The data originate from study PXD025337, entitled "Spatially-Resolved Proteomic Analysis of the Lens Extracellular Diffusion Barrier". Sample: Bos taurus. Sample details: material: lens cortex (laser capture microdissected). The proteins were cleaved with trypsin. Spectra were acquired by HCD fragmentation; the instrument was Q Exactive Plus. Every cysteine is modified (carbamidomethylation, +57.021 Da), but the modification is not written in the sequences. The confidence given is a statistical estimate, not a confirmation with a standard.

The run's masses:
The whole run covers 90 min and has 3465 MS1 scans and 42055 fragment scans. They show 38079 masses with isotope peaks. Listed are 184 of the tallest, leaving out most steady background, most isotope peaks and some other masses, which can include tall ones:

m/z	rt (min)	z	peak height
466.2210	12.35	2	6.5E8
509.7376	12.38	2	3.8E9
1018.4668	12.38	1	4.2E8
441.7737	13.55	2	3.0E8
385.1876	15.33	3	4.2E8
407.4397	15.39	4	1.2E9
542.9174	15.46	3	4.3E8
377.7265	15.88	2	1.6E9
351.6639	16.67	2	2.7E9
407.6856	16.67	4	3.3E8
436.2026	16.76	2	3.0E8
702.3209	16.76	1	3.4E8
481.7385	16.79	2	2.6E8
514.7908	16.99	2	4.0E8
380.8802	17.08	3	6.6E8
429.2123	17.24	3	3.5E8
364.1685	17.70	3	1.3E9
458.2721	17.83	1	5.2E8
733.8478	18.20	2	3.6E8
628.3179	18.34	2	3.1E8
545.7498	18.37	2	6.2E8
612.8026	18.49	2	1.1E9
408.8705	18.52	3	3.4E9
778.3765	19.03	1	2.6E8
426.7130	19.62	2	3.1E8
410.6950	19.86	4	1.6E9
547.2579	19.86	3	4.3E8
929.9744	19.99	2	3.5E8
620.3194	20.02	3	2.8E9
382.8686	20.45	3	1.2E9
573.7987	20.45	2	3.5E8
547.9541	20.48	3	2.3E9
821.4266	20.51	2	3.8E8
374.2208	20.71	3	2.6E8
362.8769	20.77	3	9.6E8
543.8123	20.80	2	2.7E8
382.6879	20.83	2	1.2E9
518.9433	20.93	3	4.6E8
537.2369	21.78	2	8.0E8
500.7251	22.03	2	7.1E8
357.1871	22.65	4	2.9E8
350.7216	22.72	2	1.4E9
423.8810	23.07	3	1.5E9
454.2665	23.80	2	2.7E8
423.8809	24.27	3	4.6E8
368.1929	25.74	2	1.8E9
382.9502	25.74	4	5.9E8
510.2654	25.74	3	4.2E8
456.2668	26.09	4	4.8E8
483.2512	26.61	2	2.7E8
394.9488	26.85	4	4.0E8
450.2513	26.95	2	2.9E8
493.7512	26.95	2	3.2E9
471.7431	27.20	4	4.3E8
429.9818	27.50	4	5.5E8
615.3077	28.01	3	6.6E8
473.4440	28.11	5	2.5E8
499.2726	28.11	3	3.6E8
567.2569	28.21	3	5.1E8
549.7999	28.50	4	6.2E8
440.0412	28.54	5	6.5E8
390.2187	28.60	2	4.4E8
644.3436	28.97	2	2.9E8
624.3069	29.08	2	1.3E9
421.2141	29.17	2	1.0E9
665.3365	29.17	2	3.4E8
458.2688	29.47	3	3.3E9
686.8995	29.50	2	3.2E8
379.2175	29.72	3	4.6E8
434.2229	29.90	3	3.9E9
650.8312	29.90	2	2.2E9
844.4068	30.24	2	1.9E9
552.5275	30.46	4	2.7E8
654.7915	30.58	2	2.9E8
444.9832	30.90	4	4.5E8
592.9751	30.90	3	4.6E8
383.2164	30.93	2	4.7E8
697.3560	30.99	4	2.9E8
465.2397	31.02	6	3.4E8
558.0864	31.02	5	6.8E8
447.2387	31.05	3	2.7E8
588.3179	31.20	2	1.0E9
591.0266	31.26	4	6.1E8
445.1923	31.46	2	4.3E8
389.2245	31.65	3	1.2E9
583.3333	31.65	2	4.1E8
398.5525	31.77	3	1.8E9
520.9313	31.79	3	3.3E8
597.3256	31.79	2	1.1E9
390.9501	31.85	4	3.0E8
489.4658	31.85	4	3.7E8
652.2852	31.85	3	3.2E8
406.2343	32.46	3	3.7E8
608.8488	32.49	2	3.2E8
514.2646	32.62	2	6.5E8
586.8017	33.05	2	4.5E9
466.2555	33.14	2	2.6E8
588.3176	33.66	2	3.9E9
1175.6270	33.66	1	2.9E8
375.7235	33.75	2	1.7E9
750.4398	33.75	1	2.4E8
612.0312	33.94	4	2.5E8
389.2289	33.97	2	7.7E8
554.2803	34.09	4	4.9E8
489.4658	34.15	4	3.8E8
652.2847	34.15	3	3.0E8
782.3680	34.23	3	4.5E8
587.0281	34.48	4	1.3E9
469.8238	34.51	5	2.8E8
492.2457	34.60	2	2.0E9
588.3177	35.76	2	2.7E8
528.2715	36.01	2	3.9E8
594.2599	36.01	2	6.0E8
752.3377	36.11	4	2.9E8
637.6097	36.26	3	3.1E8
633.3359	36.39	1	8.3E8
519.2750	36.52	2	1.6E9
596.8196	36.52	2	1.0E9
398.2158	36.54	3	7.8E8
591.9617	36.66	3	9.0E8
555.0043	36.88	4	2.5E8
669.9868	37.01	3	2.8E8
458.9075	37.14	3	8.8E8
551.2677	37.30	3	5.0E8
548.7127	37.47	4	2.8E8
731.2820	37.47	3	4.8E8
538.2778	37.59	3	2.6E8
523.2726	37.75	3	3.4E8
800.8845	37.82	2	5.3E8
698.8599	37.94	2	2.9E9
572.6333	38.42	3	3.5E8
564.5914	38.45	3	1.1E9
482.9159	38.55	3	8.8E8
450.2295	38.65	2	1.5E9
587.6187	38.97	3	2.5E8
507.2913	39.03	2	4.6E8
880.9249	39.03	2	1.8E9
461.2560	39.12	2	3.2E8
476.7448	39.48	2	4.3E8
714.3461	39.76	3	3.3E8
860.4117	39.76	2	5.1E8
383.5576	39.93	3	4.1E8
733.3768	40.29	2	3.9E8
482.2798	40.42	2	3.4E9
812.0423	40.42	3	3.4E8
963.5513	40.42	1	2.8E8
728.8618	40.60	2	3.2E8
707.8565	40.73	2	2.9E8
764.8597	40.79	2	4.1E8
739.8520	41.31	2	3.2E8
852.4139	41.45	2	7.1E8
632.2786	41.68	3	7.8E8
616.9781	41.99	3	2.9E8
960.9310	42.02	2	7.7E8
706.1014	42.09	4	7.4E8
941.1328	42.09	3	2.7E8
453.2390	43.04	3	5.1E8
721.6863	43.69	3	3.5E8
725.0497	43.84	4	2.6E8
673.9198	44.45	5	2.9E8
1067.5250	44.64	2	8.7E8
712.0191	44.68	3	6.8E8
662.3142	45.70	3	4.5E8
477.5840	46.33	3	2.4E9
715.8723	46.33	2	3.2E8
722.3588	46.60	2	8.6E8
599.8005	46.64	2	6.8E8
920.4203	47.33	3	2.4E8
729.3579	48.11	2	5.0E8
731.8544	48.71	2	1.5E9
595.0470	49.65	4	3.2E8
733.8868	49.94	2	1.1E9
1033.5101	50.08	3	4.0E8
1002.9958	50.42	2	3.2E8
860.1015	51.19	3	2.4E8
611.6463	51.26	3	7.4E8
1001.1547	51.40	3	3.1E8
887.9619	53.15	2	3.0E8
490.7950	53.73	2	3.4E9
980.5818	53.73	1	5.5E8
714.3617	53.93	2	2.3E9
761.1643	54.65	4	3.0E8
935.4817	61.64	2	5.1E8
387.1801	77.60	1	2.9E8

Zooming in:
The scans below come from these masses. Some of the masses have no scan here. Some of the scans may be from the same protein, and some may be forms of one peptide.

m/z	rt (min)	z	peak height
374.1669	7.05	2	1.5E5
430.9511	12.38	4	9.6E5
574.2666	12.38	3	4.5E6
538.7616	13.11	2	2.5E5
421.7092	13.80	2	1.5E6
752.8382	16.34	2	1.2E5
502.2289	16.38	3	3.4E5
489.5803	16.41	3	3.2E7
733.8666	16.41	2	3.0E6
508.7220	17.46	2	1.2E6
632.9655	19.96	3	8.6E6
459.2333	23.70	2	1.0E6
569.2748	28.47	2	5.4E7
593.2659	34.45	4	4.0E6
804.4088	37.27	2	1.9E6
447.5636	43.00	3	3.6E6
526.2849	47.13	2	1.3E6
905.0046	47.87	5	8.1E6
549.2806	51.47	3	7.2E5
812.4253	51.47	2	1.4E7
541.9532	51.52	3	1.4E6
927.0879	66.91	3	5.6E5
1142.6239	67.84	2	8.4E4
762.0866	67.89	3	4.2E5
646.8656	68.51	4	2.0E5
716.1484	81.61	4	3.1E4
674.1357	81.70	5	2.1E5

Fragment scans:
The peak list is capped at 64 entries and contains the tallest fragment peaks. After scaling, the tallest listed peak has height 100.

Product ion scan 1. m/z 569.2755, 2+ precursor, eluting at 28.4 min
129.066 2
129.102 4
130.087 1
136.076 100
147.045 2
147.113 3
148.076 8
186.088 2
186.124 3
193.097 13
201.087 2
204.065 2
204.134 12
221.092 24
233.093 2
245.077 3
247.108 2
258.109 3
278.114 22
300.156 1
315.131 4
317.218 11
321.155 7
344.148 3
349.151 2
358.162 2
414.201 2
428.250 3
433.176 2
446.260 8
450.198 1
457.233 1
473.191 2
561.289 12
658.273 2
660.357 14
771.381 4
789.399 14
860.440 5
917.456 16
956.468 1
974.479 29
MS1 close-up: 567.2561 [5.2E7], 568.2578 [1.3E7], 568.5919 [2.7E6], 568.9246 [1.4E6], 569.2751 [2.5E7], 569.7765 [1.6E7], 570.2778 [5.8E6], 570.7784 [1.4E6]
Best hit: YGGAEVDELGK (prob. 99%)
From: Phosphatidylethanolamine-binding protein 1 (PEBP1, P13696)
Peak annotations: 147.113 = y1, 204.134 = y2, 317.218 = y3, 446.260 = y4, 561.289 = y5, 660.357 = y6, 789.399 = y7, 860.440 = y8, 917.456 = y9, 974.479 = y10, 221.092 = b2, 278.114 = b3, 349.151 = b4, 129.102 = y1-H2O, 130.087 = y1-NH3, 186.124 = y2-H2O, 428.250 = y4-H2O, 956.468 = y10-H2O, 193.097 = a2, 321.155 = a4, 129.066 = int GA, 186.088 = int GGA, 201.087 = int AE, 245.077 = int DE, 258.109 = int GAE, 300.156 = int AEV, 315.131 = int GGAE, 344.148 = int EVD, 358.162 = int DEL, 473.191 = int EVDE, 136.076 = immonium Y

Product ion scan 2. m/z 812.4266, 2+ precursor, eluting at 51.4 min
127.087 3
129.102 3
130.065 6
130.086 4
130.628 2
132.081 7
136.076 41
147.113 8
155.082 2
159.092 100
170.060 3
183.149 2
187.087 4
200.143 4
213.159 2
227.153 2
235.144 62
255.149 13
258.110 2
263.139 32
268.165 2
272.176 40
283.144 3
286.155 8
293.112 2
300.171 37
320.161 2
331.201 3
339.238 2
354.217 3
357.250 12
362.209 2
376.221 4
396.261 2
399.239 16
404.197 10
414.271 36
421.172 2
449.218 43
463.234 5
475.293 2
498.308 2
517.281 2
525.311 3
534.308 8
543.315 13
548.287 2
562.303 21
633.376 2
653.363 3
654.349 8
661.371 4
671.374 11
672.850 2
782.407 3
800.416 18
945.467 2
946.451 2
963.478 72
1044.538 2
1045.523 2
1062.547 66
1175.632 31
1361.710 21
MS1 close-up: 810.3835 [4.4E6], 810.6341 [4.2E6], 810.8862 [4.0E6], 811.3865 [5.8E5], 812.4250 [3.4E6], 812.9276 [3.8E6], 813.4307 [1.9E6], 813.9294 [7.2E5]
Best hit: YVWLVYEQEGPLK (prob. 99%)
From: Phosphatidylethanolamine-binding protein 1 (PEBP1, P13696)
Peak annotations: 147.113 = y1, 357.250 = y3, 414.271 = y4, 543.315 = y5, 671.374 = y6, 800.416 = y7, 963.478 = y8, 1062.547 = y9, 1175.632 = y10, 1361.710 = y11, 263.139 = b2, 449.218 = b3, 562.303 = b4, 661.371 = b5, 129.102 = y1-H2O, 130.086 = y1-NH3, 339.238 = y3-H2O, 396.261 = y4-H2O, 653.363 = y6-H2O, 654.349 = y6-NH3, 782.407 = y7-H2O, 945.467 = y8-H2O, 946.451 = y8-NH3, 1044.538 = y9-H2O, 1045.523 = y9-NH3, 672.850 = y11-NH3^2, 235.144 = a2, 534.308 = a4, 633.376 = a5, 127.087 = int GP-CO, 155.082 = int GP, 213.159 = int LV, 258.110 = int EQ, 268.165 = int GPL, 272.176 = int WL-CO, 286.155 = int VW, 293.112 = int YE, 300.171 = int WL, 376.221 = int LVY, 399.239 = int VWL, 421.172 = int YEQ, 498.308 = int VWLV, 136.076 = immonium Y, 159.092 = immonium W

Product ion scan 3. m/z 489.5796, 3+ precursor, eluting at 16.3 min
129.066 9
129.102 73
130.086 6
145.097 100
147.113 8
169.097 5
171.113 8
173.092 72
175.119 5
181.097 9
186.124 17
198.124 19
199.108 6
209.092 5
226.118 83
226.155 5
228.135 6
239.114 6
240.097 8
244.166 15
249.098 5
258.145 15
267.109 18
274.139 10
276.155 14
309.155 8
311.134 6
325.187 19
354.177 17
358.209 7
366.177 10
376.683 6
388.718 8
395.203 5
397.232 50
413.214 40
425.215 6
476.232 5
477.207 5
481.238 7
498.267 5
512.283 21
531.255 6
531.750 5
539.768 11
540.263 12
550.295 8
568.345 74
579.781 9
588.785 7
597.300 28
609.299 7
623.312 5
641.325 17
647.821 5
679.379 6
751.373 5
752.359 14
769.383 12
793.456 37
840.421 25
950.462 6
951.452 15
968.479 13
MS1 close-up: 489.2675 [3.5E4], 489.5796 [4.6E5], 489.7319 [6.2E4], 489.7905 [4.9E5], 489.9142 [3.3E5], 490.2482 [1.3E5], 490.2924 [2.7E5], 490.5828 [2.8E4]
Best hit: TATPQQAQEVHEK (prob. 99%)
From: Triosephosphate isomerase (TPI1, Q5E956)
Peak annotations: 147.113 = y1, 276.155 = y2, 413.214 = y3, 512.283 = y4, 641.325 = y5, 769.383 = y6, 840.421 = y7, 968.479 = y8, 597.300 = y10^2, 647.821 = y11^2, 173.092 = b2, 274.139 = b3, 129.102 = y1-H2O, 130.086 = y1-NH3, 258.145 = y2-H2O, 395.203 = y3-H2O, 623.312 = y5-H2O, 751.373 = y6-H2O, 752.359 = y6-NH3, 376.683 = y6-NH3^2, 950.462 = y8-H2O, 951.452 = y8-NH3, 476.232 = y8-NH3^2, 539.768 = y9-H2O^2, 540.263 = y9-NH3^2, 588.785 = y10-NH3^2, 481.238 = b5-H2O, 609.299 = b6-H2O, 145.097 = a2, 171.113 = int TP-CO, 181.097 = int TP-H2O, 198.124 = int PQ-CO, 199.108 = int TP, 226.118 = int PQ, 239.114 = int HE-CO, 249.098 = int HE-H2O, 267.109 = int HE, 354.177 = int PQQ, 366.177 = int EVH, 425.215 = int PQQA

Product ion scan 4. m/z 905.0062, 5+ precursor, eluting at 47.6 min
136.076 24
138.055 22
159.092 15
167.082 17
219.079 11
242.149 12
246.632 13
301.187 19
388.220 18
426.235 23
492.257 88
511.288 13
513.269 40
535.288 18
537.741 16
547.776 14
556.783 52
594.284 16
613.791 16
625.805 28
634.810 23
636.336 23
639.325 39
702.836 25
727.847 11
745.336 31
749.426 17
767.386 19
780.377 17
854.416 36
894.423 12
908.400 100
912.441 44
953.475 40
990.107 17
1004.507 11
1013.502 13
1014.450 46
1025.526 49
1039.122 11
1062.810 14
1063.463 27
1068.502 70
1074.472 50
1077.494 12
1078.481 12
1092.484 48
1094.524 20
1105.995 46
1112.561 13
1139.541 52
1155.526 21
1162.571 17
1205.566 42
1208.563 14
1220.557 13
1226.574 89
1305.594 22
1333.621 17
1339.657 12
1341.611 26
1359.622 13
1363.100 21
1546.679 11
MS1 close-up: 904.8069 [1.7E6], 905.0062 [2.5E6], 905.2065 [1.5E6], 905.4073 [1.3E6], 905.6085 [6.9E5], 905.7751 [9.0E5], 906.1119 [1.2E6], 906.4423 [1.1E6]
Best hit: CSAELGEFPTVVGN[Deamidated]TMCTLDFYEGQGRLDGALCSYTEKDK at M+1 (prob. 40%); or CSAELGEFPTVVGNTMCTLDFYEGQGRLDGALCSYTEKDK at M+2 (prob. 5%)
From: Uridine phosphorylase (UPP1, F1N0Y0), if the peptide is right
Peak annotations, assuming the first: 1226.574 = y21^2, 1333.621 = y23^2, 1077.494 = y28^3, 1092.484 = b10, 912.441 = y16-NH3^2, 1074.472 = b10-H2O, 1546.679 = b15-NH3, 136.076 = immonium Y

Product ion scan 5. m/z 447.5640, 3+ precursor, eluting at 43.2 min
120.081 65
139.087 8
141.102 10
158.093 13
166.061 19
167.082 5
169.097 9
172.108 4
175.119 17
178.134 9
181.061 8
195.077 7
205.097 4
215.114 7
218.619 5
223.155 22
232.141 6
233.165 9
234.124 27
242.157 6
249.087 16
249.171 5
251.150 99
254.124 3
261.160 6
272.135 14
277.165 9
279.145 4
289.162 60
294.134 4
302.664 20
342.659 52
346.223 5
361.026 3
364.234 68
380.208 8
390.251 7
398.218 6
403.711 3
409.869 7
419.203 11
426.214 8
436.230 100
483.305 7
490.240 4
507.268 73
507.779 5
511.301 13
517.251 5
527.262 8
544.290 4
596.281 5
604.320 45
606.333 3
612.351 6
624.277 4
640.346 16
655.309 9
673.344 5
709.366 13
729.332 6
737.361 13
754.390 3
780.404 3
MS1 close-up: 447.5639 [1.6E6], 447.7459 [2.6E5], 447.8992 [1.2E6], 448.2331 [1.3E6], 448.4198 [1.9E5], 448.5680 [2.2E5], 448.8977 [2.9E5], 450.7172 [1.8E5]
Best hit: not identified

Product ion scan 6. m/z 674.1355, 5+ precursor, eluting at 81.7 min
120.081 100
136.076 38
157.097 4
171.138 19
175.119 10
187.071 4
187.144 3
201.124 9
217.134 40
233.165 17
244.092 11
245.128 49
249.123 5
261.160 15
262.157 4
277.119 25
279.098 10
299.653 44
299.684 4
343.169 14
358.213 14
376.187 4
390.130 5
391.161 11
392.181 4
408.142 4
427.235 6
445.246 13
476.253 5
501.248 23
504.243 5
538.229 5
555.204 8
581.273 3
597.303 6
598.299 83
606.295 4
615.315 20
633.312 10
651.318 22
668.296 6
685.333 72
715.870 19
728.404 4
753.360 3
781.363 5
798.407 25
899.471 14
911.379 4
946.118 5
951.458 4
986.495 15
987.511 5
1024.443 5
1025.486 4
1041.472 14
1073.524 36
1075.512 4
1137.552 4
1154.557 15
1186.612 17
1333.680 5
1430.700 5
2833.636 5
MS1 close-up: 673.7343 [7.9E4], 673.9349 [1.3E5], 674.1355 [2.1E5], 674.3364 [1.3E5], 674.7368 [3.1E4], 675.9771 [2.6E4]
Best hit: no peptide assigned

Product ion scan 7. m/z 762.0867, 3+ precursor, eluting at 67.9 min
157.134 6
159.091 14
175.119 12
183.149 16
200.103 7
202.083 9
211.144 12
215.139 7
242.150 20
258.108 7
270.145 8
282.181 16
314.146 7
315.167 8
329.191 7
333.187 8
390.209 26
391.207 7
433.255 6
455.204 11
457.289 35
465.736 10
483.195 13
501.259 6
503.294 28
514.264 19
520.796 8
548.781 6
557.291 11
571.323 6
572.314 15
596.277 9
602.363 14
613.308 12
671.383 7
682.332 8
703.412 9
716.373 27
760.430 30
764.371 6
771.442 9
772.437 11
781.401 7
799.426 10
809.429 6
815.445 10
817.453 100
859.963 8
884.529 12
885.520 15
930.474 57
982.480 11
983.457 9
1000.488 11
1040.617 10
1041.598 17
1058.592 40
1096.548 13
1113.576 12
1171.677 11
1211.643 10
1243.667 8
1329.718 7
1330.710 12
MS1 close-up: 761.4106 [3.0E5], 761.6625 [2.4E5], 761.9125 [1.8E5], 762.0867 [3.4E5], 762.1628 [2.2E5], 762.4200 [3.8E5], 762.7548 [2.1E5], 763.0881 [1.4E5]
Best hit: QANWLSVSNIIQLGGTVIGSAR (prob. 99%)
From: ATP-dependent 6-phosphofructokinase, liver type (PFKL, A1A4J1)
Peak annotations: 175.119 = y1, 333.187 = y3, 390.209 = y4, 503.294 = y5, 602.363 = y6, 703.412 = y7, 760.430 = y8, 817.453 = y9, 1058.592 = y11, 1171.677 = y12, 200.103 = b2, 314.146 = b3, 613.308 = b5, 1000.488 = b9, 1113.576 = b10, 520.796 = y11-H2O^2, 483.195 = b4-NH3, 596.277 = b5-NH3, 682.332 = b6-H2O, 781.401 = b7-H2O, 982.480 = b9-H2O, 983.457 = b9-NH3, 1096.548 = b10-NH3, 202.083 = int SN, 242.150 = int IQ, 315.167 = int SNI, 159.091 = immonium W

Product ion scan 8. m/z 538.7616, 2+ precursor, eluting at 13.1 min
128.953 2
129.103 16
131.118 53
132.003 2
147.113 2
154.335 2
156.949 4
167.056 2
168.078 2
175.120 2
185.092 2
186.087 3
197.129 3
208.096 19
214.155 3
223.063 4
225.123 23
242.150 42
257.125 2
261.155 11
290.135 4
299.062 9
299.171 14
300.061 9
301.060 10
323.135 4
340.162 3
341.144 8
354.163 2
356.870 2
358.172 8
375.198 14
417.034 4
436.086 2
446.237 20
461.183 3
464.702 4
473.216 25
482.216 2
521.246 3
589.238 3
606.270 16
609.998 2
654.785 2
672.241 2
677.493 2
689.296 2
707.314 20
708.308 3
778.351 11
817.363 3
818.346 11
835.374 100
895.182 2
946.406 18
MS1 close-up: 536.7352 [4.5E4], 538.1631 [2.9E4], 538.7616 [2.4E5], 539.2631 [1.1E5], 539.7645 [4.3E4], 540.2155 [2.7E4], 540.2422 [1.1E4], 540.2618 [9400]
Best hit: LQGATCANNK (prob. 99%)
From: Cytoplasmic dynein 1 heavy chain 1 (DYNC1H1, E1BDX8)
Peak annotations: 147.113 = y1, 261.155 = y2, 375.198 = y3, 446.237 = y4, 606.270 = y5, 707.314 = y6, 354.163 = y6^2, 778.351 = y7, 835.374 = y8, 482.216 = y9^2, 242.150 = b2, 299.171 = b3, 129.103 = y1-H2O, 358.172 = y3-NH3, 589.238 = y5-NH3, 689.296 = y6-H2O, 817.363 = y8-H2O, 818.346 = y8-NH3, 946.406 = y9-NH3, 473.216 = y9-H2O^2, 225.123 = b2-NH3, 214.155 = a2, 186.087 = int QG, 257.125 = int QGA

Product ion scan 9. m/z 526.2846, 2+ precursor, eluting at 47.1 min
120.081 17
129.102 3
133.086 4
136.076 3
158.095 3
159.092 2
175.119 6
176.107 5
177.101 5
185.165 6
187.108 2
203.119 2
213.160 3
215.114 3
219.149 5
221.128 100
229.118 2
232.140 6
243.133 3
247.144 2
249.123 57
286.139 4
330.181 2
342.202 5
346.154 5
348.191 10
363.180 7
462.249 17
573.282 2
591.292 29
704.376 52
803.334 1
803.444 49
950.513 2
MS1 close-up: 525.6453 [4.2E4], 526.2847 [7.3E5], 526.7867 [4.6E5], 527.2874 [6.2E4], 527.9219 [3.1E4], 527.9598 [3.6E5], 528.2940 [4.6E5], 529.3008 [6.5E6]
Best hit: TFVLEVMGR (prob. 99%)
From: ATP-dependent 6-phosphofructokinase, liver type (PFKL, A1A4J1) (or a close relative)
Peak annotations: 175.119 = y1, 232.140 = y2, 363.180 = y3, 462.249 = y4, 591.292 = y5, 704.376 = y6, 803.444 = y7, 950.513 = y8, 249.123 = b2, 348.191 = b3, 158.095 = y1-NH3, 215.114 = y2-NH3, 346.154 = y3-NH3, 573.282 = y5-H2O, 330.181 = b3-H2O, 221.128 = a2, 185.165 = int VL-CO, 213.160 = int VL, 219.149 = int FV-CO, 229.118 = int EV, 243.133 = int LE, 247.144 = int FV, 342.202 = int VLE, 120.081 = immonium F

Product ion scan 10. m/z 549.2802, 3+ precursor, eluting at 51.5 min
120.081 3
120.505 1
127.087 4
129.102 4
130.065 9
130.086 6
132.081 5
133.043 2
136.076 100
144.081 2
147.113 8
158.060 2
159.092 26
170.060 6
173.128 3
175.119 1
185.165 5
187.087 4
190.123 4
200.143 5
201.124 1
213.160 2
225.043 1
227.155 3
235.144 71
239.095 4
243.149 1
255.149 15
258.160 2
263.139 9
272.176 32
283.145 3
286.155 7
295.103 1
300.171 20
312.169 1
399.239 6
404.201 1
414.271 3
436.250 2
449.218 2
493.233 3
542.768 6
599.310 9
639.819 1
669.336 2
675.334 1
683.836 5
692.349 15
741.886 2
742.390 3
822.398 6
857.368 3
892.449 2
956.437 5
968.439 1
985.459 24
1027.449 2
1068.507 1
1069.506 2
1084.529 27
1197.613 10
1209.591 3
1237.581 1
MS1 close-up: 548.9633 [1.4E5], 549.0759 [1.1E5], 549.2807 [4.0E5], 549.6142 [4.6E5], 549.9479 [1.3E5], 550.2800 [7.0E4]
Relative to scan 2, the neutral mass is about 21.98 Da heavier. Recurring here: that scan's b2, b3, y1 and y4. Shifted by that mass: scan 2's y7 to 822.398, y8 to 985.459, y9 to 1084.529, y10 to 1197.613.
Best hit: YVWLVYEQEGPLK + a sodium ion in place of a proton (+21.982 Da) (site open) (prob. 90%)
From: Phosphatidylethanolamine-binding protein 1 (PEBP1, P13696)
Peak annotations: 147.113 = y1, 414.271 = y4, 822.398 = y7, 985.459 = y8, 493.233 = y8^2, 1084.529 = y9, 542.768 = y9^2, 1197.613 = y10, 599.310 = y10^2, 692.349 = y11^2, 741.886 = y12^2, 263.139 = b2, 449.218 = b3, 129.102 = y1-H2O, 130.086 = y1-NH3, 968.439 = y8-NH3, 683.836 = y11-NH3^2, 235.144 = a2, 185.165 = int LV-CO, 213.160 = int LV, 258.160 = int VW-CO, 272.176 = int WL-CO, 286.155 = int VW, 300.171 = int WL, 399.239 = int VWL, 136.076 = immonium Y, 159.092 = immonium W, 742.390 = y12^2 13C

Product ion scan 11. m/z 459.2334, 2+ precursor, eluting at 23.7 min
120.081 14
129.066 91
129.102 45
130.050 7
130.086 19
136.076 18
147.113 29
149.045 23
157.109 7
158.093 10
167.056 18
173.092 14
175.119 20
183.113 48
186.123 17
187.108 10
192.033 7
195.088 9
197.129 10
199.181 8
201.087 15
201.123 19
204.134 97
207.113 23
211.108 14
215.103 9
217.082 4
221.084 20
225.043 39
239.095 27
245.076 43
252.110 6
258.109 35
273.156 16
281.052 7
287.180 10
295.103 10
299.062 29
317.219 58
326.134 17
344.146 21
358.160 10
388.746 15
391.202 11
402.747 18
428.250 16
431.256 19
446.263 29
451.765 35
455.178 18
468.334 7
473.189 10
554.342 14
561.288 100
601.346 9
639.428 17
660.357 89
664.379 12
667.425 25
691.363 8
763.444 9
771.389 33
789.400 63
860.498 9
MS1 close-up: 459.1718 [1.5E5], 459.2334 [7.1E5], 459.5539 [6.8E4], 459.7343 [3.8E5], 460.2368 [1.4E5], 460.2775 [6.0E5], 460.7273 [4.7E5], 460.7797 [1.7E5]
Compared with scan 1, the neutral mass is about 220.08 Da lighter. Recurring here: scan 1's y1, y2, y3, y4, y5, y6 and y7. Moved by the same mass: that scan's b4 to 129.066 (b2 here).
Best hit: GAEVDELGK (prob. 99%)
From: Phosphatidylethanolamine-binding protein 1 (PEBP1, P13696)
Peak annotations: 147.113 = y1, 204.134 = y2, 317.219 = y3, 446.263 = y4, 561.288 = y5, 660.357 = y6, 789.400 = y7, 129.066 = b2, 258.109 = b3, 129.102 = y1-H2O, 130.086 = y1-NH3, 186.123 = y2-H2O, 187.108 = y2-NH3, 428.250 = y4-H2O, 771.389 = y7-H2O, 173.092 = int AE-CO, 201.087 = int AE, 215.103 = int VD, 217.082 = int DE-CO, 245.076 = int DE, 326.134 = int EVD-H2O, 344.146 = int EVD, 358.160 = int DEL, 473.189 = int EVDE

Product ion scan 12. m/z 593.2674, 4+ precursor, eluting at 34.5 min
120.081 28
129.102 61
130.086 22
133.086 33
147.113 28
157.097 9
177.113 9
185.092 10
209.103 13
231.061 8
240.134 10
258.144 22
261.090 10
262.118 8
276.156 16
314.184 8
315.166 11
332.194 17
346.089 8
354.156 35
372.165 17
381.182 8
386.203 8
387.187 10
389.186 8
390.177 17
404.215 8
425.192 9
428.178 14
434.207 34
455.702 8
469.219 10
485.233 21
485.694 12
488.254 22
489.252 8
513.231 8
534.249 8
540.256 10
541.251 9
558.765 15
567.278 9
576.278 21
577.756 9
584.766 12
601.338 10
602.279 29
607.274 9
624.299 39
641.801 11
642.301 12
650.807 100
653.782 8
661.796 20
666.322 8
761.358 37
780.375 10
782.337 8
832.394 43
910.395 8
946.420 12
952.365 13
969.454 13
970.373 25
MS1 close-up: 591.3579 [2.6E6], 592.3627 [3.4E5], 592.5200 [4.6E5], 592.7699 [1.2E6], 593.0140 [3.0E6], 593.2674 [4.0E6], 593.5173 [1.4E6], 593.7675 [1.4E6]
Best hit: unknown

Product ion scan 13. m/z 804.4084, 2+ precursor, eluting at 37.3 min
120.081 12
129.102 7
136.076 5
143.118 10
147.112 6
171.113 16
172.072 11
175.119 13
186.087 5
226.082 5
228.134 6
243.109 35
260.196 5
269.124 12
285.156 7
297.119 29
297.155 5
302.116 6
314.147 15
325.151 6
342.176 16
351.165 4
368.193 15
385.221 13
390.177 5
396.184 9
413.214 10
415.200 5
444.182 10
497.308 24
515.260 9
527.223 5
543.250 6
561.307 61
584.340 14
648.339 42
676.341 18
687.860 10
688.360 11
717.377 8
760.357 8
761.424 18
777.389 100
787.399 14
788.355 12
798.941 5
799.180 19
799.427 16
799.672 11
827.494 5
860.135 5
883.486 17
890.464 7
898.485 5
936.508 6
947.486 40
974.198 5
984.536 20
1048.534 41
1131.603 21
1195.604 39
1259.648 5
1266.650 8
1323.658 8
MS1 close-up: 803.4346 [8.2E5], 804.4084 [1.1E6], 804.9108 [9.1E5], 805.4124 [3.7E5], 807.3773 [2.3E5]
Best hit: VANGAFTGEISPGM[Oxidation]IK (prob. 98%)
From: Triosephosphate isomerase (TPI1, Q5E956)
Peak annotations: 147.112 = y1, 260.196 = y2, 561.307 = y5, 648.339 = y6, 761.424 = y7, 890.464 = y8, 947.486 = y9, 1048.534 = y10, 1195.604 = y11, 1266.650 = y12, 1323.658 = y13, 171.113 = b2, 285.156 = b3, 342.176 = b4, 413.214 = b5, 129.102 = y1-H2O, 497.308 = y5-CH4SO, 584.340 = y6-CH4SO, 883.486 = y9-CH4SO, 984.536 = y10-CH4SO, 1131.603 = y11-CH4SO, 325.151 = b4-NH3, 396.184 = b5-NH3, 143.118 = a2, 385.221 = a5, 243.109 = int ANG, 302.116 = int PGM[Oxidation], 314.147 = int ANGA, 390.177 = int NGAF, 415.200 = int PGM[Oxidation]I, 120.081 = immonium F

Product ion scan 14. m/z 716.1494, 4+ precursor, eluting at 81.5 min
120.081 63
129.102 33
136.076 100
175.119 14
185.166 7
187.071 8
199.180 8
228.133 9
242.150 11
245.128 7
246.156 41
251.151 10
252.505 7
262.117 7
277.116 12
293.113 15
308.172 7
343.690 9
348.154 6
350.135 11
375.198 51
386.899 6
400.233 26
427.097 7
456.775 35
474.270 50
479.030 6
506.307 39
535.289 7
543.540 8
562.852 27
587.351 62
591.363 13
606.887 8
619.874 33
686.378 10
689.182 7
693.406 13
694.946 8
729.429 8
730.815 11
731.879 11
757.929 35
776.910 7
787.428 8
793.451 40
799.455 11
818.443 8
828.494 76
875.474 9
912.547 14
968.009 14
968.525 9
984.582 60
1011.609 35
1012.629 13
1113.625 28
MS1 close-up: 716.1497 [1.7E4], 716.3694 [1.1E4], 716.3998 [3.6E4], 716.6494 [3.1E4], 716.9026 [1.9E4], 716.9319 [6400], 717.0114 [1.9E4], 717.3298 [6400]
Best hit: LHNIHALLVIGGFEAYEGVLQLVEAR (prob. 99%)
From: ATP-dependent 6-phosphofructokinase, liver type (PFKL, A1A4J1)
Peak annotations: 175.119 = y1, 246.156 = y2, 375.198 = y3, 474.270 = y4, 587.351 = y5, 828.494 = y7, 984.582 = y9, 1113.625 = y10, 251.151 = b2, 308.172 = b5^2, 686.378 = b6, 343.690 = b6^2, 799.455 = b7, 400.233 = b7^2, 912.547 = b8, 456.775 = b8^2, 1011.609 = b9, 506.307 = b9^2, 562.852 = b10^2, 591.363 = b11^2, 619.874 = b12^2, 693.406 = b13^2, 757.929 = b14^2, 793.451 = b15^2, 968.009 = b18^2, 187.071 = int EG, 228.133 = int NI, 242.150 = int LQ, 262.117 = int GGF, 277.116 = int FE, 293.113 = int YE, 348.154 = int FEA, 350.135 = int YEG, 120.081 = immonium F, 136.076 = immonium Y

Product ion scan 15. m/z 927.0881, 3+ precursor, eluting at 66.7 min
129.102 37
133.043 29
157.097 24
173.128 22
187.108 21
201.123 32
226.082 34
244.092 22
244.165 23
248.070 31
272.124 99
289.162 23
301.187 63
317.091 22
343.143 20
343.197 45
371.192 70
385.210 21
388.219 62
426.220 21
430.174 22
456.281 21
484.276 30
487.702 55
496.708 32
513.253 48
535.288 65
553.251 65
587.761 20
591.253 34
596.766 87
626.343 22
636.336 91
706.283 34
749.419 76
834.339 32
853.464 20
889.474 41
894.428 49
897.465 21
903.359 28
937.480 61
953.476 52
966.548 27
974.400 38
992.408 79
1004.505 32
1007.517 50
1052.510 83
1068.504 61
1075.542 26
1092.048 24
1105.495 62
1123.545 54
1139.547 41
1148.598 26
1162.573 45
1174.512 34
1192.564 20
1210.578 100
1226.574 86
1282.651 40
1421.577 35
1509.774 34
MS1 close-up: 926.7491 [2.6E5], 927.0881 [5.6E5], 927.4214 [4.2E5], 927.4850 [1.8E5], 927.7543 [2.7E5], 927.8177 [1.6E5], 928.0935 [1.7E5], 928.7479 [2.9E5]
Best hit: none found
Seems to contain ions of: GVDVIIEM[Oxidation]LANVNLSNDLNLLSHGGR [z=3] - 157.097 = b2, 272.124 = b3, 289.162 = y3, 371.192 = b4, 426.220 = y4, 484.276 = b5, 513.253 = y5, 853.464 = y8, 966.548 = y9, 1282.651 = y12, 1509.774 = y14

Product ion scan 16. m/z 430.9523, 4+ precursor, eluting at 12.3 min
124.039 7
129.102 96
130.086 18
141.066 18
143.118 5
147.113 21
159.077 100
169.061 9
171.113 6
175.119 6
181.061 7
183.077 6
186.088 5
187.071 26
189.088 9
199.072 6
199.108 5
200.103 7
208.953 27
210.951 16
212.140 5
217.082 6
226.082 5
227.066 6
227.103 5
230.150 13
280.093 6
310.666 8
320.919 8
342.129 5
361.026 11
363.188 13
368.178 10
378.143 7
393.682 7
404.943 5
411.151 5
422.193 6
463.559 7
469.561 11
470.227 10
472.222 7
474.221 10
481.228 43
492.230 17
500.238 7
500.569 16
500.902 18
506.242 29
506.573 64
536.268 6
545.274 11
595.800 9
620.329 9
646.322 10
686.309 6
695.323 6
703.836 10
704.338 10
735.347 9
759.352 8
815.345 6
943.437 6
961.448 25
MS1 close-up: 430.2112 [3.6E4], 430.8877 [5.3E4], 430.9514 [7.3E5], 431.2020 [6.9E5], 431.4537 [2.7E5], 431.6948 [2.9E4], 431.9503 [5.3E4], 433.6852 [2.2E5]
Best hit: DAQDTTKPEDKESEK (prob. 75%)
Peak annotations: 147.113 = y1, 363.188 = y3, 492.230 = y4, 620.329 = y5, 310.666 = y5^2, 735.347 = y6, 368.178 = y6^2, 961.448 = y8, 481.228 = y8^2, 545.274 = y9^2, 595.800 = y10^2, 646.322 = y11^2, 703.836 = y12^2, 469.561 = y12^3, 187.071 = b2, 129.102 = y1-H2O, 130.086 = y1-NH3, 474.221 = y4-H2O, 943.437 = y8-H2O, 472.222 = y8-H2O^2, 536.268 = y9-H2O^2, 695.323 = y12-NH3^2, 759.352 = y13-NH3^2, 169.061 = b2-H2O, 159.077 = a2, 189.088 = int DT-CO, 199.072 = int DT-H2O, 199.108 = int PE-CO, 200.103 = int AQ, 212.140 = int TK-H2O, 217.082 = int DT, 227.103 = int PE, 230.150 = int TK, 342.129 = int PED, 470.227 = int KPED, 704.338 = y12^2 13C

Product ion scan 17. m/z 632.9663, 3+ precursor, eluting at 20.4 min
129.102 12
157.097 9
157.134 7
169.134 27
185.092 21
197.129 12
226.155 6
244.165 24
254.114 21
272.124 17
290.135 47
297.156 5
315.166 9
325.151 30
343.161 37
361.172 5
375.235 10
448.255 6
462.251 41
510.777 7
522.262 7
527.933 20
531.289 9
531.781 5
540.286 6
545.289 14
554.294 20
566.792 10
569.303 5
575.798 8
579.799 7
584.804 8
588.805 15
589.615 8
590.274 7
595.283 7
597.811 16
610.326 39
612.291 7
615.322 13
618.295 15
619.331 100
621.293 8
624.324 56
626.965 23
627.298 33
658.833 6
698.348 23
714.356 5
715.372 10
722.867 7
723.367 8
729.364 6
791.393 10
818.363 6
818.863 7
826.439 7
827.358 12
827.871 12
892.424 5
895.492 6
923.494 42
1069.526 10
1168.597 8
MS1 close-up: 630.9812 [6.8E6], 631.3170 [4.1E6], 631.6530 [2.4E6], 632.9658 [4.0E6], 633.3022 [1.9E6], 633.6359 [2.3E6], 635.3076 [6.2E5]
Best hit: unknown

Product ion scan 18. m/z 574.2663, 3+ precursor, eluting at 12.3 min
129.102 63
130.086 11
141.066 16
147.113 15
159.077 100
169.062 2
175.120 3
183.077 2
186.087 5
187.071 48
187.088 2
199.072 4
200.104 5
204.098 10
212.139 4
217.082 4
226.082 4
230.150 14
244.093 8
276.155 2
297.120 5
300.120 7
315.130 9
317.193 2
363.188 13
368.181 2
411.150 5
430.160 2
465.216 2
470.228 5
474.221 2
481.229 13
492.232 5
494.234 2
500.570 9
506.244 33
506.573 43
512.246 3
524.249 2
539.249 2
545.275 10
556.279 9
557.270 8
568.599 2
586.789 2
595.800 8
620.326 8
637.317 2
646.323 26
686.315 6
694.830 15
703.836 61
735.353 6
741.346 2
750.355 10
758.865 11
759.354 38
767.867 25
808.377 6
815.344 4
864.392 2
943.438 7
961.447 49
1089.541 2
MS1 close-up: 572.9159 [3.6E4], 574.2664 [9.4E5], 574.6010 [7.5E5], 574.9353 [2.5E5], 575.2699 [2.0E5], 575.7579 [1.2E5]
Best hit: DAQDTTKPEDKESEK (prob. 75%)
Peak annotations: 147.113 = y1, 276.155 = y2, 363.188 = y3, 492.232 = y4, 620.326 = y5, 735.353 = y6, 368.181 = y6^2, 864.392 = y7, 961.447 = y8, 481.229 = y8^2, 1089.541 = y9, 545.275 = y9^2, 595.800 = y10^2, 646.323 = y11^2, 703.836 = y12^2, 767.867 = y13^2, 512.246 = y13^3, 187.071 = b2, 315.130 = b3, 430.160 = b4, 129.102 = y1-H2O, 130.086 = y1-NH3, 474.221 = y4-H2O, 943.438 = y8-H2O, 586.789 = y10-H2O^2, 637.317 = y11-H2O^2, 694.830 = y12-H2O^2, 758.865 = y13-H2O^2, 759.354 = y13-NH3^2, 169.062 = b2-H2O, 297.120 = b3-H2O, 159.077 = a2, 199.072 = int DT-H2O, 200.104 = int AQ, 212.139 = int TK-H2O, 217.082 = int DT, 230.150 = int TK, 244.093 = int QD, 470.228 = int KPED

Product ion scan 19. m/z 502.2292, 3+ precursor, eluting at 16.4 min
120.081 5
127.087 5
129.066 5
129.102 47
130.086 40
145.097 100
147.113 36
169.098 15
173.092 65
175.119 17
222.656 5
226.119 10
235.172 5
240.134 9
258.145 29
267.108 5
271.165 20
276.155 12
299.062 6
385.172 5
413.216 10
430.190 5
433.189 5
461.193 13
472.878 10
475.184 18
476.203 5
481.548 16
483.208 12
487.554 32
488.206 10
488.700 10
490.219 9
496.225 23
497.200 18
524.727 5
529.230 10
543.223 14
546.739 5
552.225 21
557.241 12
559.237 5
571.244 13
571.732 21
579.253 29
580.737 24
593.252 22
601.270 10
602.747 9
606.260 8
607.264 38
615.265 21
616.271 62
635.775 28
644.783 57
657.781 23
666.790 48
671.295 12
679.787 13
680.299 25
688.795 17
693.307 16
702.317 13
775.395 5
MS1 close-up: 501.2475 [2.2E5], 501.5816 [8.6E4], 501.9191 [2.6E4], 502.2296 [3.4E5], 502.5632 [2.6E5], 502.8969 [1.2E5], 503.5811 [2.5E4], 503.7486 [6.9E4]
Compared with scan 3, the neutral mass is about 37.95 Da heavier. Recurring here: that scan's b2, y1, y2 and y3. Shifted by that mass, divided by the ion's charge: that scan's y10^2 to 616.271.
Best hit: TATPQQAQEVHEK + a calcium ion in place of two protons (+37.947 Da) (site open) (prob. 90%)
From: Triosephosphate isomerase (TPI1, Q5E956)
Peak annotations: 147.113 = y1, 276.155 = y2, 413.216 = y3, 616.271 = y10^2, 702.317 = y12^2, 173.092 = b2, 615.265 = b11^2, 679.787 = b12^2, 129.102 = y1-H2O, 130.086 = y1-NH3, 258.145 = y2-H2O, 559.237 = y9-NH3^2, 607.264 = y10-H2O^2, 693.307 = y12-H2O^2, 606.260 = b11-H2O^2, 145.097 = a2, 496.225 = parent-H2O^3, 226.119 = int PQ, 267.108 = int HE

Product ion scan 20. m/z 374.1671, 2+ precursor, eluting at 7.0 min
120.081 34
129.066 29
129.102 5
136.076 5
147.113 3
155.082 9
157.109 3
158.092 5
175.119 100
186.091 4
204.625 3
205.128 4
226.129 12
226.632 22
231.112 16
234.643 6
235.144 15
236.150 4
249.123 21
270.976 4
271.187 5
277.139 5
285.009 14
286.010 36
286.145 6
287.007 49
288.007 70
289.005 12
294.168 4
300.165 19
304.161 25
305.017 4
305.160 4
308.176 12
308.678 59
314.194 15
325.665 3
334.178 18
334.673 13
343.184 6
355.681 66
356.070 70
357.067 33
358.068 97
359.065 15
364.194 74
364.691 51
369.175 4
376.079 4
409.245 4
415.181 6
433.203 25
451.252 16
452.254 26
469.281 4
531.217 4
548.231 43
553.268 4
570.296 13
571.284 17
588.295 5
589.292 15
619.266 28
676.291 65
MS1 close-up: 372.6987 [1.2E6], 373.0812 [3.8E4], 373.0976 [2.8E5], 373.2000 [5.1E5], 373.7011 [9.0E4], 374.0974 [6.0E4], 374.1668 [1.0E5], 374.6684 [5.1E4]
Best hit: AGADEER (prob. 99%)
From: T-complex protein 1 subunit beta (CCT2, Q3ZBH0)
Peak annotations: 175.119 = y1, 304.161 = y2, 433.203 = y3, 548.231 = y4, 619.266 = y5, 676.291 = y6, 129.066 = b2, 157.109 = y1-H2O, 158.092 = y1-NH3

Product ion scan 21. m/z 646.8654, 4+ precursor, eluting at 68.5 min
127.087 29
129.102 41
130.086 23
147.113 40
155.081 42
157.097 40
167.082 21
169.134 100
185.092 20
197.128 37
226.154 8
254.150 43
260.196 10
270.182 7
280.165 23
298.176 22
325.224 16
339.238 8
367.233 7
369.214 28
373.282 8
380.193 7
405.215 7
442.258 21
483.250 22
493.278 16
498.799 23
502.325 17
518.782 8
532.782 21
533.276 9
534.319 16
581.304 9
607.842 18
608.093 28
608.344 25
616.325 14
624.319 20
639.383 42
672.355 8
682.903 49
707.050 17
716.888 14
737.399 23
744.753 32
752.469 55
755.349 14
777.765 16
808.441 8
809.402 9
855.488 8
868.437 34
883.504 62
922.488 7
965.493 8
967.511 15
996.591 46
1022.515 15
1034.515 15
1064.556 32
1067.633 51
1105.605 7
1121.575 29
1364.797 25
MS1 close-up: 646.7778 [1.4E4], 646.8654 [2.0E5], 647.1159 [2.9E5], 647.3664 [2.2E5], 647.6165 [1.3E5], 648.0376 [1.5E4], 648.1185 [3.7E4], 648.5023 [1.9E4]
Best hit: VGPVLSVSHGMGVPSIAIMLHELIK (prob. 99%)
From: Uridine phosphorylase (UPP1, F1N0Y0)
Peak annotations: 147.113 = y1, 260.196 = y2, 373.282 = y3, 502.325 = y4, 639.383 = y5, 752.469 = y6, 883.504 = y7, 442.258 = y7^2, 996.591 = y8, 498.799 = y8^2, 1067.633 = y9, 534.319 = y9^2, 1364.797 = y12, 682.903 = y12^2, 707.050 = y20^3, 744.753 = y21^3, 777.765 = y22^3, 607.842 = y23^4, 157.097 = b2, 254.150 = b3, 1064.556 = b11, 532.782 = b11^2, 1121.575 = b12, 130.086 = y1-NH3, 129.102 = a2, 226.154 = a3, 127.087 = int GP-CO, 155.081 = int GP, 167.082 = int PS-H2O, 169.134 = int PV-CO, 185.092 = int PS, 197.128 = int PV, 280.165 = int PSI-H2O, 298.176 = int PSI, 367.233 = int GPVL, 369.214 = int PSIA, 380.193 = int LHE, 493.278 = int LHEL, 608.093 = y23^4 13C, 608.344 = y23^4 13C2

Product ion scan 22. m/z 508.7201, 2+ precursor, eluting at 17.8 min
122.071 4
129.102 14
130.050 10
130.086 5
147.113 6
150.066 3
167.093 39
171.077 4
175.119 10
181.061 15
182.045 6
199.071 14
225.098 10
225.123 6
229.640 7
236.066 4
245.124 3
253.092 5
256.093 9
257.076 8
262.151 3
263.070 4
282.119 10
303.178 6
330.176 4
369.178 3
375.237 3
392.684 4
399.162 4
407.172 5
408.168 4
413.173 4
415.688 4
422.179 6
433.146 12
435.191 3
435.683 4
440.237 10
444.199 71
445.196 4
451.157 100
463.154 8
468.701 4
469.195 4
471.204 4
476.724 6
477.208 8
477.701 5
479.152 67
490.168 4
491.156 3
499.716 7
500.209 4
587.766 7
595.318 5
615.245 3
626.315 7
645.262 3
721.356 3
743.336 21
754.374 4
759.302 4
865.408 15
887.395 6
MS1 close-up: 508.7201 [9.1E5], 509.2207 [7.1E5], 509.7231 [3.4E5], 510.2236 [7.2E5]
Best hit: ELEVM[Oxidation]T[Phospho]AK (prob. 45%); or DM[Oxidation]QWHQR (prob. 20%)
From: Nuclear mitotic apparatus protein 1 (NUMA1, A0ABI0P0E9), if the peptide is right
Peak annotations, assuming the first: 147.113 = y1, 399.162 = y3, 645.262 = y5, 887.395 = y7, 444.199 = y7^2, 129.102 = y1-H2O, 130.086 = y1-NH3, 435.191 = y7-H2O^2, 435.683 = y7-NH3^2, 225.123 = b2-H2O, 476.724 = parent-CH4SO^2, 499.716 = parent-H2O^2, 500.209 = parent-NH3^2

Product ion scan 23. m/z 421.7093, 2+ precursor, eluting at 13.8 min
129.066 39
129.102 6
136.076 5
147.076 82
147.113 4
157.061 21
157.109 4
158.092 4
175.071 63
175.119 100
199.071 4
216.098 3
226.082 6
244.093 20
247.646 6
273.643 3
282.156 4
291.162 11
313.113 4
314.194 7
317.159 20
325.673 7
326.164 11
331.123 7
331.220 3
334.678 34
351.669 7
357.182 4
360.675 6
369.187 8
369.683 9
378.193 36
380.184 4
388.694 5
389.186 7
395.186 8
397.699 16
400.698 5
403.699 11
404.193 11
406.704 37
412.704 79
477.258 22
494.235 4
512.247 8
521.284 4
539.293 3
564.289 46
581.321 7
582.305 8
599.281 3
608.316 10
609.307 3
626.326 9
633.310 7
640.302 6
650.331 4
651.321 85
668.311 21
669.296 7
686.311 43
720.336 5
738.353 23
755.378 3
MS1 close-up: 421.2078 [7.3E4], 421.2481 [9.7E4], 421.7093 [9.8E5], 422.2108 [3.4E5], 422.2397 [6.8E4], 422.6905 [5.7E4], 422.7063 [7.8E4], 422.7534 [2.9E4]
Best hit: SRSSSYR (prob. 95%)
From: Natural killer cell triggering receptor (NKTR, A0AAA9TMM2)
Peak annotations: 175.119 = y1, 512.247 = y4, 599.281 = y5, 755.378 = y6, 378.193 = y6^2, 157.109 = y1-H2O, 158.092 = y1-NH3, 494.235 = y4-H2O, 738.353 = y6-NH3, 369.187 = y6-H2O^2, 369.683 = y6-NH3^2, 412.704 = parent-H2O^2, 136.076 = immonium Y

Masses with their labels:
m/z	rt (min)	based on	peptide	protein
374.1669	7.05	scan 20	AGADEER	CCT2
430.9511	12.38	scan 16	DAQDTTKPEDKESEK (uncertain)	-
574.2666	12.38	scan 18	DAQDTTKPEDKESEK (uncertain)	-
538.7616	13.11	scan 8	LQGATCANNK	DYNC1H1
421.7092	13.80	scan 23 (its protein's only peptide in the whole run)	SRSSSYR	NKTR (rests on one peptide)
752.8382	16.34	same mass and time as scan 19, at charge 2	TATPQQAQEVHEK + a calcium ion in place of two protons (+37.947 Da) (site open)	TPI1
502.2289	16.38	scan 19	TATPQQAQEVHEK and a calcium ion in place of two protons (+37.947 Da), position not fixed by the fragments	TPI1
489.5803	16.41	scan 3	TATPQQAQEVHEK	TPI1
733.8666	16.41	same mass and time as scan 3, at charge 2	TATPQQAQEVHEK	TPI1
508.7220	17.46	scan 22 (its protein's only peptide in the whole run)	ELEVM[Oxidation]T[Phospho]AK (only a guess)	NUMA1, if the peptide is right (rests on one peptide)
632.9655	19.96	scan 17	no label	-
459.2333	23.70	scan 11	GAEVDELGK	PEBP1
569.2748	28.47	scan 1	YGGAEVDELGK	PEBP1
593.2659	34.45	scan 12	no label	-
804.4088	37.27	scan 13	VANGAFTGEISPGM[Oxidation]IK	TPI1
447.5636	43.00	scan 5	no label	-
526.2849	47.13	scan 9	TFVLEVMGR	PFKL (or a close relative)
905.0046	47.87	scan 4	CSAELGEFPTVVGN[Deamidated]TMCTLDFYEGQGRLDGALCSYTEKDK at M+1 (only a guess)	UPP1, if the peptide is right
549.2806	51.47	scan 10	YVWLVYEQEGPLK and a sodium ion in place of a proton (+21.982 Da), position not fixed by the fragments	PEBP1
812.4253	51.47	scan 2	YVWLVYEQEGPLK	PEBP1
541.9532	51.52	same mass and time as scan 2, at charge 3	YVWLVYEQEGPLK	PEBP1
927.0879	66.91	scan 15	no label	-
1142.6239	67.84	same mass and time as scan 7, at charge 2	QANWLSVSNIIQLGGTVIGSAR	PFKL
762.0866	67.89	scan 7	QANWLSVSNIIQLGGTVIGSAR	PFKL
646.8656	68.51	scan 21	VGPVLSVSHGMGVPSIAIMLHELIK	UPP1
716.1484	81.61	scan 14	LHNIHALLVIGGFEAYEGVLQLVEAR	PFKL
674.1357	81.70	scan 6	no label	-

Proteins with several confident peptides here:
- Scans 1, 2, 10 and 11: 3 peptides of Phosphatidylethanolamine-binding protein 1 (PEBP1, P13696). These scans cover residues 29-39 and 120-132 of its 187 residues.
- Scans 3, 13 and 19: 2 peptides of Triosephosphate isomerase (TPI1, Q5E956). These scans cover residues 70-85 and 176-188 of its 249 residues.
- Scans 7, 9 and 14: 3 peptides of ATP-dependent 6-phosphofructokinase, liver type (PFKL, A1A4J1). These scans cover residues 67-88, 202-210 and 486-511 of its 780 residues. 1 of the peptides could also come from a close relative.